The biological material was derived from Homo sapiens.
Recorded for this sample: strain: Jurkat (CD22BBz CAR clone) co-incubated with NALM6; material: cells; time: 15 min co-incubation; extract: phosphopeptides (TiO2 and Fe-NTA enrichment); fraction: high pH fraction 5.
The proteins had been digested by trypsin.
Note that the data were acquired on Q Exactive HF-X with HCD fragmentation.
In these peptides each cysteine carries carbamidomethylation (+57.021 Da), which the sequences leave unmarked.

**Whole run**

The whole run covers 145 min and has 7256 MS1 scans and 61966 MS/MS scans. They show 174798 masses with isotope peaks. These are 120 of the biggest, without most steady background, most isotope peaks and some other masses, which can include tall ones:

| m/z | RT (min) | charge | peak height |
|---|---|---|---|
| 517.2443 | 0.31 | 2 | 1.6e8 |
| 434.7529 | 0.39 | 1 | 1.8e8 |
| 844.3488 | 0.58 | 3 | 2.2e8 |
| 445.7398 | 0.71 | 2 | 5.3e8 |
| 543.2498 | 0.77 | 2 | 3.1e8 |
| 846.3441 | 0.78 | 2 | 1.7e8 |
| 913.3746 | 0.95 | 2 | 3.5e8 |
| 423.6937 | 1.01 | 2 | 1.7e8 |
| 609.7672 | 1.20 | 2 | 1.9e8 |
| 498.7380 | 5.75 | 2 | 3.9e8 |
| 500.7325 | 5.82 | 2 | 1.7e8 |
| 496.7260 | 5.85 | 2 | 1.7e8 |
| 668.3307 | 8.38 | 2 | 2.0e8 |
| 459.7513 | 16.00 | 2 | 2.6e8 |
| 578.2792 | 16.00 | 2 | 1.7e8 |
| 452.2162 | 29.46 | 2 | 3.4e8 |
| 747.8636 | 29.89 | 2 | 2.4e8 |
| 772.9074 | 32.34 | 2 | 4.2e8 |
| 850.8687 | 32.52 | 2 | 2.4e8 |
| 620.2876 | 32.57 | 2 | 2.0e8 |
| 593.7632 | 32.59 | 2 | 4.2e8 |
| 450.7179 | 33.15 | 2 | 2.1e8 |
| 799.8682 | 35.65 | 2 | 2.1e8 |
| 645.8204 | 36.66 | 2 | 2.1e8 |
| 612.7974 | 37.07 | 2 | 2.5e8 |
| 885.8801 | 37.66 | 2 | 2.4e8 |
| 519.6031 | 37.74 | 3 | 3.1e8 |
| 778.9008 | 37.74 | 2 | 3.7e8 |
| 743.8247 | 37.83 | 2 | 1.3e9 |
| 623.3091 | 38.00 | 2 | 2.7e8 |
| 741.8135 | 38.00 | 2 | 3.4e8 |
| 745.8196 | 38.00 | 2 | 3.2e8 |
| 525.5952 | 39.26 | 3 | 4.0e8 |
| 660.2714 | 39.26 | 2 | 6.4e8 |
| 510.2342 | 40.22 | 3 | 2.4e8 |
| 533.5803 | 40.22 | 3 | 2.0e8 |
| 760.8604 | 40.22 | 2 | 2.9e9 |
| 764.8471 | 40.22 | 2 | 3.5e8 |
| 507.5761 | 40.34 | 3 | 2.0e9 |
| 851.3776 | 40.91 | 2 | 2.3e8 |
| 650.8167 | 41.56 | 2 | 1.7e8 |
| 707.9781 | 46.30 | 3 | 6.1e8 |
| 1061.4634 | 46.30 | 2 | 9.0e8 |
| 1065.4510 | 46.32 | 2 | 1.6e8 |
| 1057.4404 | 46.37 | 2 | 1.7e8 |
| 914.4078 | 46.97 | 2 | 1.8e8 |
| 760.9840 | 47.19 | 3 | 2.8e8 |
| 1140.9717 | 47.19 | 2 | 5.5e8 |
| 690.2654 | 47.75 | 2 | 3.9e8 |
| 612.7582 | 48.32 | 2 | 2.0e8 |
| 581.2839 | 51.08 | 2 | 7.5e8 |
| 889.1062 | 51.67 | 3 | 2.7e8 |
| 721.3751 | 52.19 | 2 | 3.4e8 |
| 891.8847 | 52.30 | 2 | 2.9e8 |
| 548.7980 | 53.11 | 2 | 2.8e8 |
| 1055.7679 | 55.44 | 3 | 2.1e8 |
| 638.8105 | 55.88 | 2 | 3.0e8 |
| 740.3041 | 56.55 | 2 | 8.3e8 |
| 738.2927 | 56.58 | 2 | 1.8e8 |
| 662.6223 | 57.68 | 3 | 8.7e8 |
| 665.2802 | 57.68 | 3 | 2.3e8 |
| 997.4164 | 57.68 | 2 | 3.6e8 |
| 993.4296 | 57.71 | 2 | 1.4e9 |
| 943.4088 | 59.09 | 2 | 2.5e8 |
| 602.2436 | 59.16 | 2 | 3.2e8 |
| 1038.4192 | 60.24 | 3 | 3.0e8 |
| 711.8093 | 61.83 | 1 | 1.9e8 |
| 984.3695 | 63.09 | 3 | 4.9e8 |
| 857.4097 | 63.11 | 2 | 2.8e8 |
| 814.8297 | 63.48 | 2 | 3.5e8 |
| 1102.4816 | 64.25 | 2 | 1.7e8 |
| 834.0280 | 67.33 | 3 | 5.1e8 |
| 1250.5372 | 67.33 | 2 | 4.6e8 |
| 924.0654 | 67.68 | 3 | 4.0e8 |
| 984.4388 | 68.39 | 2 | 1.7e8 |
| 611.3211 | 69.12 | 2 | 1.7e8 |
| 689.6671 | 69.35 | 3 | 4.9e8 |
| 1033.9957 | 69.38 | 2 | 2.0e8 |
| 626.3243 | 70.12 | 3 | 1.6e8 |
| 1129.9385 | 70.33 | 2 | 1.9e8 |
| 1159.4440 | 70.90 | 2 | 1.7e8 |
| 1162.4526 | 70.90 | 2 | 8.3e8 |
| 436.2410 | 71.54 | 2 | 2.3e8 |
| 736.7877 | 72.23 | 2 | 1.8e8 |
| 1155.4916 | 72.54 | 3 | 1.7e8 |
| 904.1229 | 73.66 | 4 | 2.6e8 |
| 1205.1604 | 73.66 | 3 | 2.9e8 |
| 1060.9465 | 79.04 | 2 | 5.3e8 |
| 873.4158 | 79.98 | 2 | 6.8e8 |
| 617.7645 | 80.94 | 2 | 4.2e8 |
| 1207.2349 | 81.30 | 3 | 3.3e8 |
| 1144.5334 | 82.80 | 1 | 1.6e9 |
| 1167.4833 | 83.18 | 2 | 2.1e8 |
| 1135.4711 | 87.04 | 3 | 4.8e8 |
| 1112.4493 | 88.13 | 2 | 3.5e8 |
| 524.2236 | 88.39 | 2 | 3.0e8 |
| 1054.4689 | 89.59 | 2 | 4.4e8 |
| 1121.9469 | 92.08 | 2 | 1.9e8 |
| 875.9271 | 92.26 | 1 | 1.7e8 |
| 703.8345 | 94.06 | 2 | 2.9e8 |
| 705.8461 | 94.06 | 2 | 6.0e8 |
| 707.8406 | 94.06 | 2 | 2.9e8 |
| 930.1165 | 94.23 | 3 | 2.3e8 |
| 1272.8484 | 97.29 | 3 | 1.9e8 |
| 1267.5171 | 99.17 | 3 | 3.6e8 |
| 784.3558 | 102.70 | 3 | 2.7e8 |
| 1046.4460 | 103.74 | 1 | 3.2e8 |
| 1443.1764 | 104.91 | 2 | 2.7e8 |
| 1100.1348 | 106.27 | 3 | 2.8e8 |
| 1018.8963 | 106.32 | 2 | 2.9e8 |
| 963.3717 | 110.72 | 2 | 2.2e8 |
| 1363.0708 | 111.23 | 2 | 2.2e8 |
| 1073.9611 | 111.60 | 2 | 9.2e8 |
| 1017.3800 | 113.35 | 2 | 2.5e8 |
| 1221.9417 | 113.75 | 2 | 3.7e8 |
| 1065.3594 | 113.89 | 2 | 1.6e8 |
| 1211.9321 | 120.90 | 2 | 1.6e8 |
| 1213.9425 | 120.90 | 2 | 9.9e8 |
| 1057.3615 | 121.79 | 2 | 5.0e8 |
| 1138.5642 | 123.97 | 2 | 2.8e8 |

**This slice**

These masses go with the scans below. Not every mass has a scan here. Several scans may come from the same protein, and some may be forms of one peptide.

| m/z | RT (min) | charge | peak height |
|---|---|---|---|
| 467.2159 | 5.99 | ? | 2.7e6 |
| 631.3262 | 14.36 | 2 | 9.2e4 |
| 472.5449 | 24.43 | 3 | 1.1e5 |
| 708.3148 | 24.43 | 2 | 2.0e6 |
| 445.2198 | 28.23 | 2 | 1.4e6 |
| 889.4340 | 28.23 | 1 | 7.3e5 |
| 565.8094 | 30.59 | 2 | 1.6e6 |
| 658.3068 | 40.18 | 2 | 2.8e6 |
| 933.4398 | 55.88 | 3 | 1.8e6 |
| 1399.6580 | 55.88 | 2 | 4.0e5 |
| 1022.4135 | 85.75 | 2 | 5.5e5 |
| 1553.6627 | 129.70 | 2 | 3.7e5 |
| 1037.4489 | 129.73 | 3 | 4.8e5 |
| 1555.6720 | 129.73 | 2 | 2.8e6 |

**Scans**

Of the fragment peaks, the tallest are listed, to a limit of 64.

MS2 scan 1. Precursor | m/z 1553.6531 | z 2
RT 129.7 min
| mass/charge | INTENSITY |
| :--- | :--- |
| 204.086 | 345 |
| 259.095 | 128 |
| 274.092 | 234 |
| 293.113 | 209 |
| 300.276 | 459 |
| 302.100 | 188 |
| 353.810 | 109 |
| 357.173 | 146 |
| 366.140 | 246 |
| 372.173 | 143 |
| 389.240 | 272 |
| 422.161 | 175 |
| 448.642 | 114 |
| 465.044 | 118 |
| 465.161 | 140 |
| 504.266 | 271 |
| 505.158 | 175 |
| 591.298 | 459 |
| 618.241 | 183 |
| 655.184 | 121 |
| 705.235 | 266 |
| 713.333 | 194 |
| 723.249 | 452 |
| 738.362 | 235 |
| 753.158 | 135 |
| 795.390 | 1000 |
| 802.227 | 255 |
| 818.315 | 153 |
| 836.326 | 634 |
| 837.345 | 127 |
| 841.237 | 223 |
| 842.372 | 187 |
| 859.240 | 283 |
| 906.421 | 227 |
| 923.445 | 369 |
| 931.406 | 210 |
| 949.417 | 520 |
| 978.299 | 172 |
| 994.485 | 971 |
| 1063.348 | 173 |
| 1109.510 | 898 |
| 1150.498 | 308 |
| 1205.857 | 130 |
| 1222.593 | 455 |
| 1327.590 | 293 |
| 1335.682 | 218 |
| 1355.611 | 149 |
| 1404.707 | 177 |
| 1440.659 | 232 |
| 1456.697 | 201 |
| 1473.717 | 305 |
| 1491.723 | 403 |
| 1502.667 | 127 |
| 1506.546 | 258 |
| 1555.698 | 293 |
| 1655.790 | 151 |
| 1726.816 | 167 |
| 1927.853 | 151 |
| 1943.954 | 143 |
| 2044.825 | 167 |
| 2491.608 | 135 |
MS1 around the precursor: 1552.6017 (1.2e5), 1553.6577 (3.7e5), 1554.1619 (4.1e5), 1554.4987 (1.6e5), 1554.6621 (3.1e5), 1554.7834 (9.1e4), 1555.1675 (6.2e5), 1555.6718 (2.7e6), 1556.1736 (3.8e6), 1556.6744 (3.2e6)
Sequence: DGEYEELLNSS[Phospho]SISS[Phospho]LLDAQGFSDLEK
Reliability: doubtful, 35%
Other contenders: DGEYEELLNSSS[Phospho]ISS[Phospho]LLDAQGFSDLEK, doubtful, 30%; DGEYEELLNS[Phospho]SSISS[Phospho]LLDAQGFSDLEK, doubtful, 25%
Peaks accounted for, taking the likeliest candidate: {"795.390": "y7", "994.485": "y9", "1109.510": "y10", "836.326": "b7", "949.417": "b8", "591.298": "y5", "1222.593": "y11", "723.249": "b6", "1491.723": "y14-H3PO4", "923.445": "y8", "1150.498": "b10", "389.240": "y3", "504.266": "y4", "705.235": "b6-H2O", "738.362": "y6", "906.421": "y8-NH3", "1335.682": "y12", "931.406": "b8-H2O", "293.113": "int EY", "302.100": "b3", "1404.707": "y13-H3PO4", "818.315": "b7-H2O", "465.161": "b4", "259.095": "int EE", "1502.667": "y13"}

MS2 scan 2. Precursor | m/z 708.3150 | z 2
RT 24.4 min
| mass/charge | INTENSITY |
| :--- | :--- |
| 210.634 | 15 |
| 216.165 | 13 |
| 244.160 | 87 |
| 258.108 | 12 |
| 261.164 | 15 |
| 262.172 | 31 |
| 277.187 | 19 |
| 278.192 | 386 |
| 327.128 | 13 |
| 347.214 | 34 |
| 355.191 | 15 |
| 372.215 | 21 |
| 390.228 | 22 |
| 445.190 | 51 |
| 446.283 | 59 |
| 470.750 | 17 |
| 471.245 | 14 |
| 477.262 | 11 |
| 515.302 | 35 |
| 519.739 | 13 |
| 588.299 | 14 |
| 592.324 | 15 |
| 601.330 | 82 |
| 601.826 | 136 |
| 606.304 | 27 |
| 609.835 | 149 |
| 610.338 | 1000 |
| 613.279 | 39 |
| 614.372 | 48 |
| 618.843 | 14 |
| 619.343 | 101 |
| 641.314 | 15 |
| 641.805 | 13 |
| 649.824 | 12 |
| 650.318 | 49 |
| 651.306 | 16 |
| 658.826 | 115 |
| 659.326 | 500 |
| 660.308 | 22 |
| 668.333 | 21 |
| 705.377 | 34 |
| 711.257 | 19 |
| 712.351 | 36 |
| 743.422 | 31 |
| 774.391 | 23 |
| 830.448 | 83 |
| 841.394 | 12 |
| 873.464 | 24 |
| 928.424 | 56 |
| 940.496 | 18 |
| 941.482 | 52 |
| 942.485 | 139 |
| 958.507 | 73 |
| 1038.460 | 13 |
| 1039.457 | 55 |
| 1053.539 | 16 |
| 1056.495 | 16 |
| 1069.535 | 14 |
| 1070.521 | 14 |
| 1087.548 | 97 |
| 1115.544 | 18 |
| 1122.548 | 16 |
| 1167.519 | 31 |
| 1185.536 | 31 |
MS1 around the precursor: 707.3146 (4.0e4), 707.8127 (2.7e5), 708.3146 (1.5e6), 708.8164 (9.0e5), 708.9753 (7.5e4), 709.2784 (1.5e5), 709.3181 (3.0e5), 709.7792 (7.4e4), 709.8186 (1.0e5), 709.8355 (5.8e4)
Sequence: K[Label:2H(4)]EQSEVS[Phospho]VS[Phospho]PR[Label:13C(6)]
Reliability: confident, 99%
Peaks accounted for: {"659.326": "p-H3PO4(2+)", "278.192": "y2", "244.160": "b2-H2O", "446.283": "y4-H3PO4", "928.424": "y8-H3PO4", "445.190": "y3", "613.279": "y5-H3PO4", "712.351": "y6-H3PO4", "347.214": "y3-H3PO4", "705.377": "b6", "1185.536": "y10-H3PO4", "262.172": "b2", "606.304": "b5", "873.464": "b8-H3PO4", "774.391": "b7-H3PO4", "390.228": "b3", "372.215": "b3-H2O", "711.257": "y5", "261.164": "y2-NH3", "588.299": "b5-H2O", "841.394": "y7-H3PO4", "477.262": "b4"}

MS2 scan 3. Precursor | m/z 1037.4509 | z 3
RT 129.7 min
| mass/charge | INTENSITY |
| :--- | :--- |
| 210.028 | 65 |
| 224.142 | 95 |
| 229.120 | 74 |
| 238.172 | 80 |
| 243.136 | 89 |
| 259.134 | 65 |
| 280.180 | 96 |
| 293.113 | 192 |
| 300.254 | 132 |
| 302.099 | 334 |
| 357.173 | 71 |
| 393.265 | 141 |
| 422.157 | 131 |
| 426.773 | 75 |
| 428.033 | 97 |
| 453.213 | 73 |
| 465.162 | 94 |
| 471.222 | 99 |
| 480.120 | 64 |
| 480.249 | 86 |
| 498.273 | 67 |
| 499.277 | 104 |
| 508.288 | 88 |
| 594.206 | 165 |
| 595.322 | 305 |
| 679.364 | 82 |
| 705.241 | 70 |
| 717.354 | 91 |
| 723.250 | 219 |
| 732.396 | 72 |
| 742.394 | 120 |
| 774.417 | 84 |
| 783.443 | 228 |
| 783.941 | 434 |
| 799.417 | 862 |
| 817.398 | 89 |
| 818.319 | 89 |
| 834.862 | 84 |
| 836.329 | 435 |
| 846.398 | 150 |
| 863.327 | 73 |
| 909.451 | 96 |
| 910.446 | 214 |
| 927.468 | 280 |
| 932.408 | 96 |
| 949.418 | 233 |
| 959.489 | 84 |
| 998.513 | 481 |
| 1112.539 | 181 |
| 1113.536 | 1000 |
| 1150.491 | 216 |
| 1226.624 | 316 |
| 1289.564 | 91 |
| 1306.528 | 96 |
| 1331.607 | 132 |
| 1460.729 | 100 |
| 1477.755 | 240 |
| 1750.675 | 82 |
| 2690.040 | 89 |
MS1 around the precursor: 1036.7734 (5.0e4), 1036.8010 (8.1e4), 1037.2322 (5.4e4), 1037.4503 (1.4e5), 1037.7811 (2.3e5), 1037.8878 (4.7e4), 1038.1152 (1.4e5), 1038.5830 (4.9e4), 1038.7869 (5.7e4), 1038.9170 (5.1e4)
Sequence: DGEYEELLNSSSIS[Phospho]S[Phospho]LLDAQGFSDLEK[Label:2H(4)]
Reliability: doubtful, 25%
Other contenders: DGEYEELLNSSS[Phospho]IS[Phospho]SLLDAQGFSDLEK[Label:2H(4)], doubtful, 20%; DGEYEELLNSSS[Phospho]ISS[Phospho]LLDAQGFSDLEK[Label:2H(4)], doubtful, 15%; DGEYEELLNSS[Phospho]SIS[Phospho]SLLDAQGFSDLEK[Label:2H(4)], doubtful, 15%
Peaks accounted for, taking the likeliest candidate: {"1113.536": "y10", "799.417": "y7", "998.513": "y9", "836.329": "b7", "302.099": "b3", "1226.624": "y11", "595.322": "y5", "927.468": "y8", "949.418": "b8", "723.250": "b6", "1150.491": "b10", "910.446": "y8-NH3", "293.113": "int EY", "594.206": "b5", "393.265": "y3", "422.157": "int EYE", "742.394": "y6", "909.451": "y8-H2O", "280.180": "y2", "465.162": "b4", "818.319": "b7-H2O", "243.136": "int EL", "508.288": "y4", "229.120": "int LD", "705.241": "b6-H2O"}

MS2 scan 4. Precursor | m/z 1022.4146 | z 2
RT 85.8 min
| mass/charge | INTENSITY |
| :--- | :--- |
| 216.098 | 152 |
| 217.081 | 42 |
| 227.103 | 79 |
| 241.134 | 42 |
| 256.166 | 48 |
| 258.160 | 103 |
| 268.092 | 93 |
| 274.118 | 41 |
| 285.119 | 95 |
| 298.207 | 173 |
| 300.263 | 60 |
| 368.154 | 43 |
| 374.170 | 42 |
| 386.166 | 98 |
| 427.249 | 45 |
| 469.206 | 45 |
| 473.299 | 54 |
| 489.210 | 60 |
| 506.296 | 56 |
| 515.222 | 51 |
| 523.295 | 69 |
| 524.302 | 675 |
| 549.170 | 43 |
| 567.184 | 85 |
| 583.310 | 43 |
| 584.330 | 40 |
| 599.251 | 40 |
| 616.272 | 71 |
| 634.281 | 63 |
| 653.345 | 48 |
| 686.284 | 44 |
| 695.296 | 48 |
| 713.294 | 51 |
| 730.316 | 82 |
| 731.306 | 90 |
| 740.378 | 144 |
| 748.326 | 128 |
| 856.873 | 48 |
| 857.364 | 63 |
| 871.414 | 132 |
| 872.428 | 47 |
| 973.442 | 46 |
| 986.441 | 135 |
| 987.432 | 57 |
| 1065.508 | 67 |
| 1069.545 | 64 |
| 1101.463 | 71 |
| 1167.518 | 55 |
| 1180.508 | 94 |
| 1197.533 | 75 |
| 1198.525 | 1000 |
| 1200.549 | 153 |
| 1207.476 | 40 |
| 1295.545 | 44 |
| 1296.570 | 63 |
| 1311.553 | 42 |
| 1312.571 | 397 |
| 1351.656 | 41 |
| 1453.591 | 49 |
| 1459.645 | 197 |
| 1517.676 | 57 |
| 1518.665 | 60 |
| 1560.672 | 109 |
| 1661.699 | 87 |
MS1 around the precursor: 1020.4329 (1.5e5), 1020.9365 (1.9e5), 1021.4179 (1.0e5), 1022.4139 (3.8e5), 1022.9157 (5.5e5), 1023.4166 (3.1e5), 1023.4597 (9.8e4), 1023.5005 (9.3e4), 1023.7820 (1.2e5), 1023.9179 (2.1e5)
Sequence: SQS[Phospho]TTFNPDDMSEPEFK[Label:2H(4)]
Reliability: fairly confident, 90%
Other contenders: SQST[Phospho]TFNPDDMSEPEFK[Label:2H(4)], doubtful, 5%
Peaks accounted for, taking the likeliest candidate: {"1198.525": "y10", "524.302": "y4", "1312.571": "y11", "1459.645": "y12", "298.207": "y2", "216.098": "b2", "740.378": "y6", "986.441": "y8", "871.414": "y7", "748.326": "b7-H3PO4", "1560.672": "y13", "386.166": "b4-H3PO4", "285.119": "b3-H3PO4", "1180.508": "y10-H2O", "1661.699": "y14", "567.184": "b5-H2O", "730.316": "y12(2+)", "227.103": "int EP", "1101.463": "y9", "634.281": "b6-H3PO4", "506.296": "y4-H2O", "653.345": "y5", "973.442": "p-H3PO4(2+)", "427.249": "y3", "1295.545": "y11-NH3", "374.170": "int PEF", "217.081": "int SE"}

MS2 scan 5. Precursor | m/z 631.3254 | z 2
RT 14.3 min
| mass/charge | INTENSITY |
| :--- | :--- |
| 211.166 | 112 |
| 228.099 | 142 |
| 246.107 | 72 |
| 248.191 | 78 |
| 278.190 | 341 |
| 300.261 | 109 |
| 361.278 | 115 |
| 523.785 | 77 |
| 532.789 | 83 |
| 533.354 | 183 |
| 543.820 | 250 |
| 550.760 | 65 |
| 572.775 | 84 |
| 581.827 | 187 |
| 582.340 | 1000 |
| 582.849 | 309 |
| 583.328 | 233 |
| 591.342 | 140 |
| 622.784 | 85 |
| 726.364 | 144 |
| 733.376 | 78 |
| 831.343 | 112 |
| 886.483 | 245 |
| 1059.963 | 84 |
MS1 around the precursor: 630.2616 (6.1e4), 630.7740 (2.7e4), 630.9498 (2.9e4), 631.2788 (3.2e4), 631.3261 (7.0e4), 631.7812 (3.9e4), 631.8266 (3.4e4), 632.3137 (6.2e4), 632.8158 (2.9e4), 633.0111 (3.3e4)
Sequence: T[Phospho]DS[Phospho]LR[Label:13C(6)]R[Label:13C(6)]IPK[Label:2H(4)]
Reliability: doubtful, 25%
Peaks accounted for: {"582.340": "p-H3PO4(2+)", "361.278": "y3", "248.191": "y2"}

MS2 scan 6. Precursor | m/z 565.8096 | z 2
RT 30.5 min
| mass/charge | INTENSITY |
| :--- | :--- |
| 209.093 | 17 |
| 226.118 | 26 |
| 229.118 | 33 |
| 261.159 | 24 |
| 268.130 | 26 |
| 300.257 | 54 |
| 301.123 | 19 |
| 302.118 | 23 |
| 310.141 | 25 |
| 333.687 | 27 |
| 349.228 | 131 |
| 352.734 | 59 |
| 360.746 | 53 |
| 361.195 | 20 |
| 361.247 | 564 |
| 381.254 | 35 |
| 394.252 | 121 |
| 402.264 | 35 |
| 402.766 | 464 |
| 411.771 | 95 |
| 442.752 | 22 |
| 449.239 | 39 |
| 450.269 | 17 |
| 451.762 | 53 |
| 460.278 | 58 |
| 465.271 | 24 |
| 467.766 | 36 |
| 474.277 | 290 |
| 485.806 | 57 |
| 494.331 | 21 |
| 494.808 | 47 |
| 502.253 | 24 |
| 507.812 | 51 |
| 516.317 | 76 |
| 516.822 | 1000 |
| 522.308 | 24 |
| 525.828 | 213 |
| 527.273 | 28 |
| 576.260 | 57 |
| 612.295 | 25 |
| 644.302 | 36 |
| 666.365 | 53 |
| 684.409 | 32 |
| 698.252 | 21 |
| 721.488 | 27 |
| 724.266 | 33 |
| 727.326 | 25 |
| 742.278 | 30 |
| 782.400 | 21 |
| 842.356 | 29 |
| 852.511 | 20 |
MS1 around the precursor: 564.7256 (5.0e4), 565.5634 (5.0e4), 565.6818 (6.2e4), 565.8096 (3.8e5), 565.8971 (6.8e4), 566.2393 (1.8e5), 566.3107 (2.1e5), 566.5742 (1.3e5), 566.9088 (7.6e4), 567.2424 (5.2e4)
Sequence: LDT[Phospho]PLR[Label:13C(6)]PAR[Label:13C(6)]
Reliability: confident, 99%
Peaks accounted for: {"516.822": "p-H3PO4(2+)", "361.247": "y6(2+)", "402.766": "y7-H3PO4(2+)", "349.228": "y3", "352.734": "y6-NH3(2+)", "460.278": "y8-H3PO4(2+)", "451.762": "y7(2+)", "229.118": "b2", "684.409": "b6-H3PO4", "721.488": "y6", "442.752": "y7-H2O(2+)", "494.331": "y4-NH3", "782.400": "b6", "852.511": "b8-H3PO4"}

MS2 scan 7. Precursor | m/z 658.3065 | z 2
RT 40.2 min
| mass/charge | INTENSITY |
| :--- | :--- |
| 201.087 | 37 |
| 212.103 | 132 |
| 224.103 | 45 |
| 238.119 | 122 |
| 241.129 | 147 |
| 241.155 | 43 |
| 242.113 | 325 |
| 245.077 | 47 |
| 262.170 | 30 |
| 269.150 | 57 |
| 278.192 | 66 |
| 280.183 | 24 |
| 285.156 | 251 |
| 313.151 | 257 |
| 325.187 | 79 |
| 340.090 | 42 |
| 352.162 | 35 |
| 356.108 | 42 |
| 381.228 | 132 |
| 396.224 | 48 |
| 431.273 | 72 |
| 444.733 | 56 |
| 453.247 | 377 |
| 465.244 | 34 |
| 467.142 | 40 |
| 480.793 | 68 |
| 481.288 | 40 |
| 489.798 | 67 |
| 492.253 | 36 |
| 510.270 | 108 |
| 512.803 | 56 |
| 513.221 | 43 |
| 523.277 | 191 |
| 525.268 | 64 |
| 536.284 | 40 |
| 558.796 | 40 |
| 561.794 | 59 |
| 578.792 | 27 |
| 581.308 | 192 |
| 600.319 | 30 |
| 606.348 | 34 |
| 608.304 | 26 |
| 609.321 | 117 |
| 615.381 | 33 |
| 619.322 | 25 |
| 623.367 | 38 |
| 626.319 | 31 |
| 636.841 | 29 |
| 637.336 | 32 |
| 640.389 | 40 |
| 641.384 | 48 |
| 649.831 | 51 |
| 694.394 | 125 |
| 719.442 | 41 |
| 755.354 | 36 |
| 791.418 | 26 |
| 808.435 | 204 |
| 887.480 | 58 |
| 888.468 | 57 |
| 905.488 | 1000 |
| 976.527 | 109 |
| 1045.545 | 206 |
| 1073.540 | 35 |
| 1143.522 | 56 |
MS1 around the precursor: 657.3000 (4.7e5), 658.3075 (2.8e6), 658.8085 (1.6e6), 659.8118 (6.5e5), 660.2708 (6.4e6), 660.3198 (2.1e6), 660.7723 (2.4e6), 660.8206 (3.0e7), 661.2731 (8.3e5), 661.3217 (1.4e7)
Sequence: TAS[Phospho]APNLAETEK[Label:2H(4)]
Reliability: confident, 99%
Peaks accounted for: {"905.488": "y8", "453.247": "y8(2+)", "242.113": "b3-H3PO4", "313.151": "b4-H3PO4", "1045.545": "y10-H3PO4", "808.435": "y7", "581.308": "y5", "523.277": "y10-H3PO4(2+)", "212.103": "int PN", "381.228": "y3", "694.394": "y6", "609.321": "p-H3PO4(2+)", "976.527": "y9", "510.270": "y4", "325.187": "int PNL", "525.268": "int PNLAE", "887.480": "y8-H2O", "888.468": "y8-NH3", "444.733": "y8-NH3(2+)", "1143.522": "y10", "396.224": "int APNL", "340.090": "b3", "558.796": "y11-H3PO4(2+)", "201.087": "int AE", "637.336": "b7-H3PO4", "262.170": "y2-H2O", "280.183": "y2"}

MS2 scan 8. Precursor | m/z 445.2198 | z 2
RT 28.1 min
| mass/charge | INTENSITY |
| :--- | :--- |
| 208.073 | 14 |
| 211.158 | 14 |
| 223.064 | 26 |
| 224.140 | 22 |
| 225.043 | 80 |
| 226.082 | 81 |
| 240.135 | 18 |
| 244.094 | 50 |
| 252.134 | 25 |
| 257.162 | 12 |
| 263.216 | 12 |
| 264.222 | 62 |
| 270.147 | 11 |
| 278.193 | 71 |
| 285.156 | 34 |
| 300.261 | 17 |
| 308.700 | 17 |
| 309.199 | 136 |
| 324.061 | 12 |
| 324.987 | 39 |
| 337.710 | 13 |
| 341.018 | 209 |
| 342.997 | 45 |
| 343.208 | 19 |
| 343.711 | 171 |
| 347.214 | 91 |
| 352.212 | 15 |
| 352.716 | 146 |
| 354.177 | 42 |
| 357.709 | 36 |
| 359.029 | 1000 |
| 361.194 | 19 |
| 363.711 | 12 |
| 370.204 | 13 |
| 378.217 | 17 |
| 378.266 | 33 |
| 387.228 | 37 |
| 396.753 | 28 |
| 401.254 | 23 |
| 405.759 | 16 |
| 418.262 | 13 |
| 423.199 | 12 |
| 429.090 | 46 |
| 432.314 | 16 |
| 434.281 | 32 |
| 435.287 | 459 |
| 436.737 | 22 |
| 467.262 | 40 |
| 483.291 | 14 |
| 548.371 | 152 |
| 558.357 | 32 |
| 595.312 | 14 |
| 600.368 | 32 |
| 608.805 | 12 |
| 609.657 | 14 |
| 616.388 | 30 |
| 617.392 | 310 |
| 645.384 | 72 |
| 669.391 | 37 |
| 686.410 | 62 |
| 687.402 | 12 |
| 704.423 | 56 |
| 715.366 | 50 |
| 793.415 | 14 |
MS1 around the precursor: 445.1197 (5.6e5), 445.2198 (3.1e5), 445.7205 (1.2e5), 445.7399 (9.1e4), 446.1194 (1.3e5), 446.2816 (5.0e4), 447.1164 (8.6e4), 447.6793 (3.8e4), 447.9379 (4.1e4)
Sequence: SSS[Phospho]LGNLK[Label:2H(4)]
Reliability: confident, 99%
Peaks accounted for: {"435.287": "y4", "617.392": "y6-H3PO4", "548.371": "y5", "352.716": "y7-H3PO4(2+)", "309.199": "y6-H3PO4(2+)", "264.222": "y2", "704.423": "y7-H3PO4", "244.094": "b3-H3PO4", "715.366": "y6", "285.156": "int LGN", "378.266": "y3", "418.262": "y4-NH3", "324.061": "b3-H2O"}

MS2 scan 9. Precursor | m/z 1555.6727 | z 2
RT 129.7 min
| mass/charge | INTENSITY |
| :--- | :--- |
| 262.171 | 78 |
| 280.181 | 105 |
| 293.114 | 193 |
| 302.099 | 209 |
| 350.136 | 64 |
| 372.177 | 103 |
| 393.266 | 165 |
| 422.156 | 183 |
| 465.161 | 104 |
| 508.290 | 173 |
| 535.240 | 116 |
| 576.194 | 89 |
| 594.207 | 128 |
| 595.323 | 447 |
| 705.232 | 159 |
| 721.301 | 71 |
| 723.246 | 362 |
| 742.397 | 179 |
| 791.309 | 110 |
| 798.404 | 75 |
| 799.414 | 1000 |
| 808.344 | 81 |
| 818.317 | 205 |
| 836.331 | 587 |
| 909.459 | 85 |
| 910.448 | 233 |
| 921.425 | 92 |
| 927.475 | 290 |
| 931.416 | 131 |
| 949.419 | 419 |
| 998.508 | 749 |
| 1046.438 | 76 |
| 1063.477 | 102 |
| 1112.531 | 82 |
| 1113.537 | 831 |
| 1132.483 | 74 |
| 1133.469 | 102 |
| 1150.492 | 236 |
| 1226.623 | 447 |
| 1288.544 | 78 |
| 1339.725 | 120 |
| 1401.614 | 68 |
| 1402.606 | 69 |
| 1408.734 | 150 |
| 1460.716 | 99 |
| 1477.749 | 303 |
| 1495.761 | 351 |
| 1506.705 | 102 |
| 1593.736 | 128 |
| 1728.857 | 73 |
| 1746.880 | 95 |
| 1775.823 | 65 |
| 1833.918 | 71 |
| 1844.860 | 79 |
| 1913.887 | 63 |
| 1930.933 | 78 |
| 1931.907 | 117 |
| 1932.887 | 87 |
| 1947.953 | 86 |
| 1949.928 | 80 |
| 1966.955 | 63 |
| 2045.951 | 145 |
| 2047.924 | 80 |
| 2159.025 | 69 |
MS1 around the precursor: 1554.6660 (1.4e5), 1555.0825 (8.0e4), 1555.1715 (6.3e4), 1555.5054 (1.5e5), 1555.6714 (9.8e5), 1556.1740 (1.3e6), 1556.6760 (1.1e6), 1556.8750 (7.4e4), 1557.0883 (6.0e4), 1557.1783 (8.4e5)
Sequence: DGEYEELLNSSS[Phospho]ISS[Phospho]LLDAQGFSDLEK[Label:2H(4)]
Reliability: tentative, 60%
Other contenders: DGEYEELLNSS[Phospho]SISS[Phospho]LLDAQGFSDLEK[Label:2H(4)], doubtful, 35%
Peaks accounted for, taking the likeliest candidate: {"799.414": "y7", "1113.537": "y10", "998.508": "y9", "836.331": "b7", "1226.623": "y11", "595.323": "y5", "949.419": "b8", "723.246": "b6", "1495.761": "y14-H3PO4", "927.475": "y8", "1150.492": "b10", "910.448": "y8-NH3", "302.099": "b3", "818.317": "b7-H2O", "293.114": "int EY", "422.156": "int EYE", "742.397": "y6", "508.290": "y4", "393.266": "y3", "705.232": "b6-H2O", "1408.734": "y13-H3PO4", "931.416": "b8-H2O", "594.207": "b5", "1593.736": "y14", "535.240": "int YEEL", "280.181": "y2", "465.161": "b4", "372.177": "int EEL", "1506.705": "y13", "1133.469": "b10-NH3", "921.425": "a8", "576.194": "b5-H2O", "909.459": "y8-H2O", "1949.928": "y18-H3PO4", "262.171": "y2-H2O", "1046.438": "b9-NH3", "1132.483": "b10-H2O", "1775.823": "y16-H3PO4", "350.136": "int GEY"}

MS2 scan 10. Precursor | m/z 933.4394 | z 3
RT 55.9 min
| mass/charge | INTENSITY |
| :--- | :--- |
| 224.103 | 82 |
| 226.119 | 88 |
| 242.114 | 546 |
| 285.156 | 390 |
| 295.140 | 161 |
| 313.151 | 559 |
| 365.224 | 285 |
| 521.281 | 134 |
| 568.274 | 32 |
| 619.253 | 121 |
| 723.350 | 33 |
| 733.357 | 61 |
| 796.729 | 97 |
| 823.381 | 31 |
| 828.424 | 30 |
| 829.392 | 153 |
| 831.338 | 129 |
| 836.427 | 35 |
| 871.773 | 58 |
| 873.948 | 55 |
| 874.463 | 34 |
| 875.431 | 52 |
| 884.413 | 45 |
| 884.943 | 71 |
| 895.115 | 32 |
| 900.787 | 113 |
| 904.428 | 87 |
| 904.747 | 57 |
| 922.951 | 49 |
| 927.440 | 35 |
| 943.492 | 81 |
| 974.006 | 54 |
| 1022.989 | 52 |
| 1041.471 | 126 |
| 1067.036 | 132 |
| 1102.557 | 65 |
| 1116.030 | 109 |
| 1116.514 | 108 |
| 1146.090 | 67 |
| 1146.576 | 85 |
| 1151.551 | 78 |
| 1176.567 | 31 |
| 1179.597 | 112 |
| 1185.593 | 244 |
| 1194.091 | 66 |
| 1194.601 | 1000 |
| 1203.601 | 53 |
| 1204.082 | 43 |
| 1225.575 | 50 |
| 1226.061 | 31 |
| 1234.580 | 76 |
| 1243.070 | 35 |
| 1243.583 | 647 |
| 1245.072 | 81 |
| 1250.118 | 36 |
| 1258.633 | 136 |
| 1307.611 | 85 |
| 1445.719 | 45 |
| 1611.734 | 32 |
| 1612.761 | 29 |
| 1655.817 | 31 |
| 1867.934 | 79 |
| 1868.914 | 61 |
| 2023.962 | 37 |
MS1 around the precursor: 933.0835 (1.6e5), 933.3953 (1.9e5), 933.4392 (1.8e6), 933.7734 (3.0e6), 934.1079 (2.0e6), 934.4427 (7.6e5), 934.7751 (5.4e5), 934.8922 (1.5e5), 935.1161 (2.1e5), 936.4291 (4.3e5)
Sequence: SPGAPSAGEAEAR[Label:13C(6)]PSPSTTPLPDSS[Phospho]PSR[Label:13C(6)]
Reliability: fairly confident, 85%
Other contenders: SPGAPSAGEAEAR[Label:13C(6)]PSPSTTPLPDS[Phospho]SPSR[Label:13C(6)], doubtful, 15%
Peaks accounted for, taking the likeliest candidate: {"1194.601": "y24-H3PO4(2+)", "313.151": "b4", "242.114": "b3", "285.156": "a4", "365.224": "y3", "295.140": "b4-H2O", "1258.633": "y26-H3PO4(2+)", "521.281": "y5-H3PO4", "1067.036": "y21-H3PO4(2+)", "831.338": "y7", "1041.471": "y9", "619.253": "y5", "900.787": "p-H3PO4(3+)", "1116.030": "y21(2+)", "226.119": "int PGA", "904.428": "y27(3+)", "1307.611": "y26(2+)", "224.103": "b3-H2O", "943.492": "y9-H3PO4", "1151.551": "y22(2+)", "1234.580": "y24-H2O(2+)", "1102.557": "y22-H3PO4(2+)", "733.357": "y7-H3PO4", "974.006": "y19-H3PO4(2+)", "1022.989": "y19(2+)", "922.951": "y17(2+)", "927.440": "p-H2O(3+)", "568.274": "b7", "1611.734": "y15"}

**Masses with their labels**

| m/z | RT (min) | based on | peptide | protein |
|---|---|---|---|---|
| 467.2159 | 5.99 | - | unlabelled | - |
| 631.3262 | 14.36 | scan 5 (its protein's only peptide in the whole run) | T[Phospho]DS[Phospho]LR[Label:13C(6)]R[Label:13C(6)]IPK[Label:2H(4)] (only a guess) | NHSL1, if the peptide is right (rests on one peptide) |
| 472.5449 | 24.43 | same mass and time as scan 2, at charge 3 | K[Label:2H(4)]EQSEVS[Phospho]VS[Phospho]PR[Label:13C(6)] | RSRC2 |
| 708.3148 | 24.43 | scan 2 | K[Label:2H(4)]EQSEVS[Phospho]VS[Phospho]PR[Label:13C(6)] | RSRC2 |
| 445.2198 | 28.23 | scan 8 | SSS[Phospho]LGNLK[Label:2H(4)] | PPFIBP1 |
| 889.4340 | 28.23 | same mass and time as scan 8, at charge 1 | SSS[Phospho]LGNLK[Label:2H(4)] | PPFIBP1 |
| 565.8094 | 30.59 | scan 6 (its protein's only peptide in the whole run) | LDT[Phospho]PLR[Label:13C(6)]PAR[Label:13C(6)] | LY9 (rests on one peptide) |
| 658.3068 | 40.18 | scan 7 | TAS[Phospho]APNLAETEK[Label:2H(4)] | PPFIBP1 |
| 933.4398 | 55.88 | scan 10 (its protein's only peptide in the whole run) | SPGAPSAGEAEAR[Label:13C(6)]PSPSTTPLPDSS[Phospho]PSR[Label:13C(6)] (site uncertain) | NHSL1 (rests on one peptide) |
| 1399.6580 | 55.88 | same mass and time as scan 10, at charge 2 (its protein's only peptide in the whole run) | SPGAPSAGEAEAR[Label:13C(6)]PSPSTTPLPDSS[Phospho]PSR[Label:13C(6)] (site uncertain) | NHSL1 (rests on one peptide) |
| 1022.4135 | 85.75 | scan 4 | SQS[Phospho]TTFNPDDMSEPEFK[Label:2H(4)] (site uncertain) | PPFIBP1 |
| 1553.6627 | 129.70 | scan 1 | DGEYEELLNSS[Phospho]SISS[Phospho]LLDAQGFSDLEK (site uncertain) | PPFIBP1 |
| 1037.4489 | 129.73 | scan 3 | DGEYEELLNSSSIS[Phospho]S[Phospho]LLDAQGFSDLEK[Label:2H(4)] (only a guess) | PPFIBP1, if the peptide is right |
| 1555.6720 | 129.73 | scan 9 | DGEYEELLNSSS[Phospho]ISS[Phospho]LLDAQGFSDLEK[Label:2H(4)] (site uncertain) | PPFIBP1 |

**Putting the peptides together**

- Scans 1, 4, 7, 8 and 9: 4 peptides of Liprin-beta-1 (PPFIBP1, Q86W92). These scans cover residues 350-376, 464-471, 538-549 and 599-615 of its 1011 residues. Scan 3 may belong here too.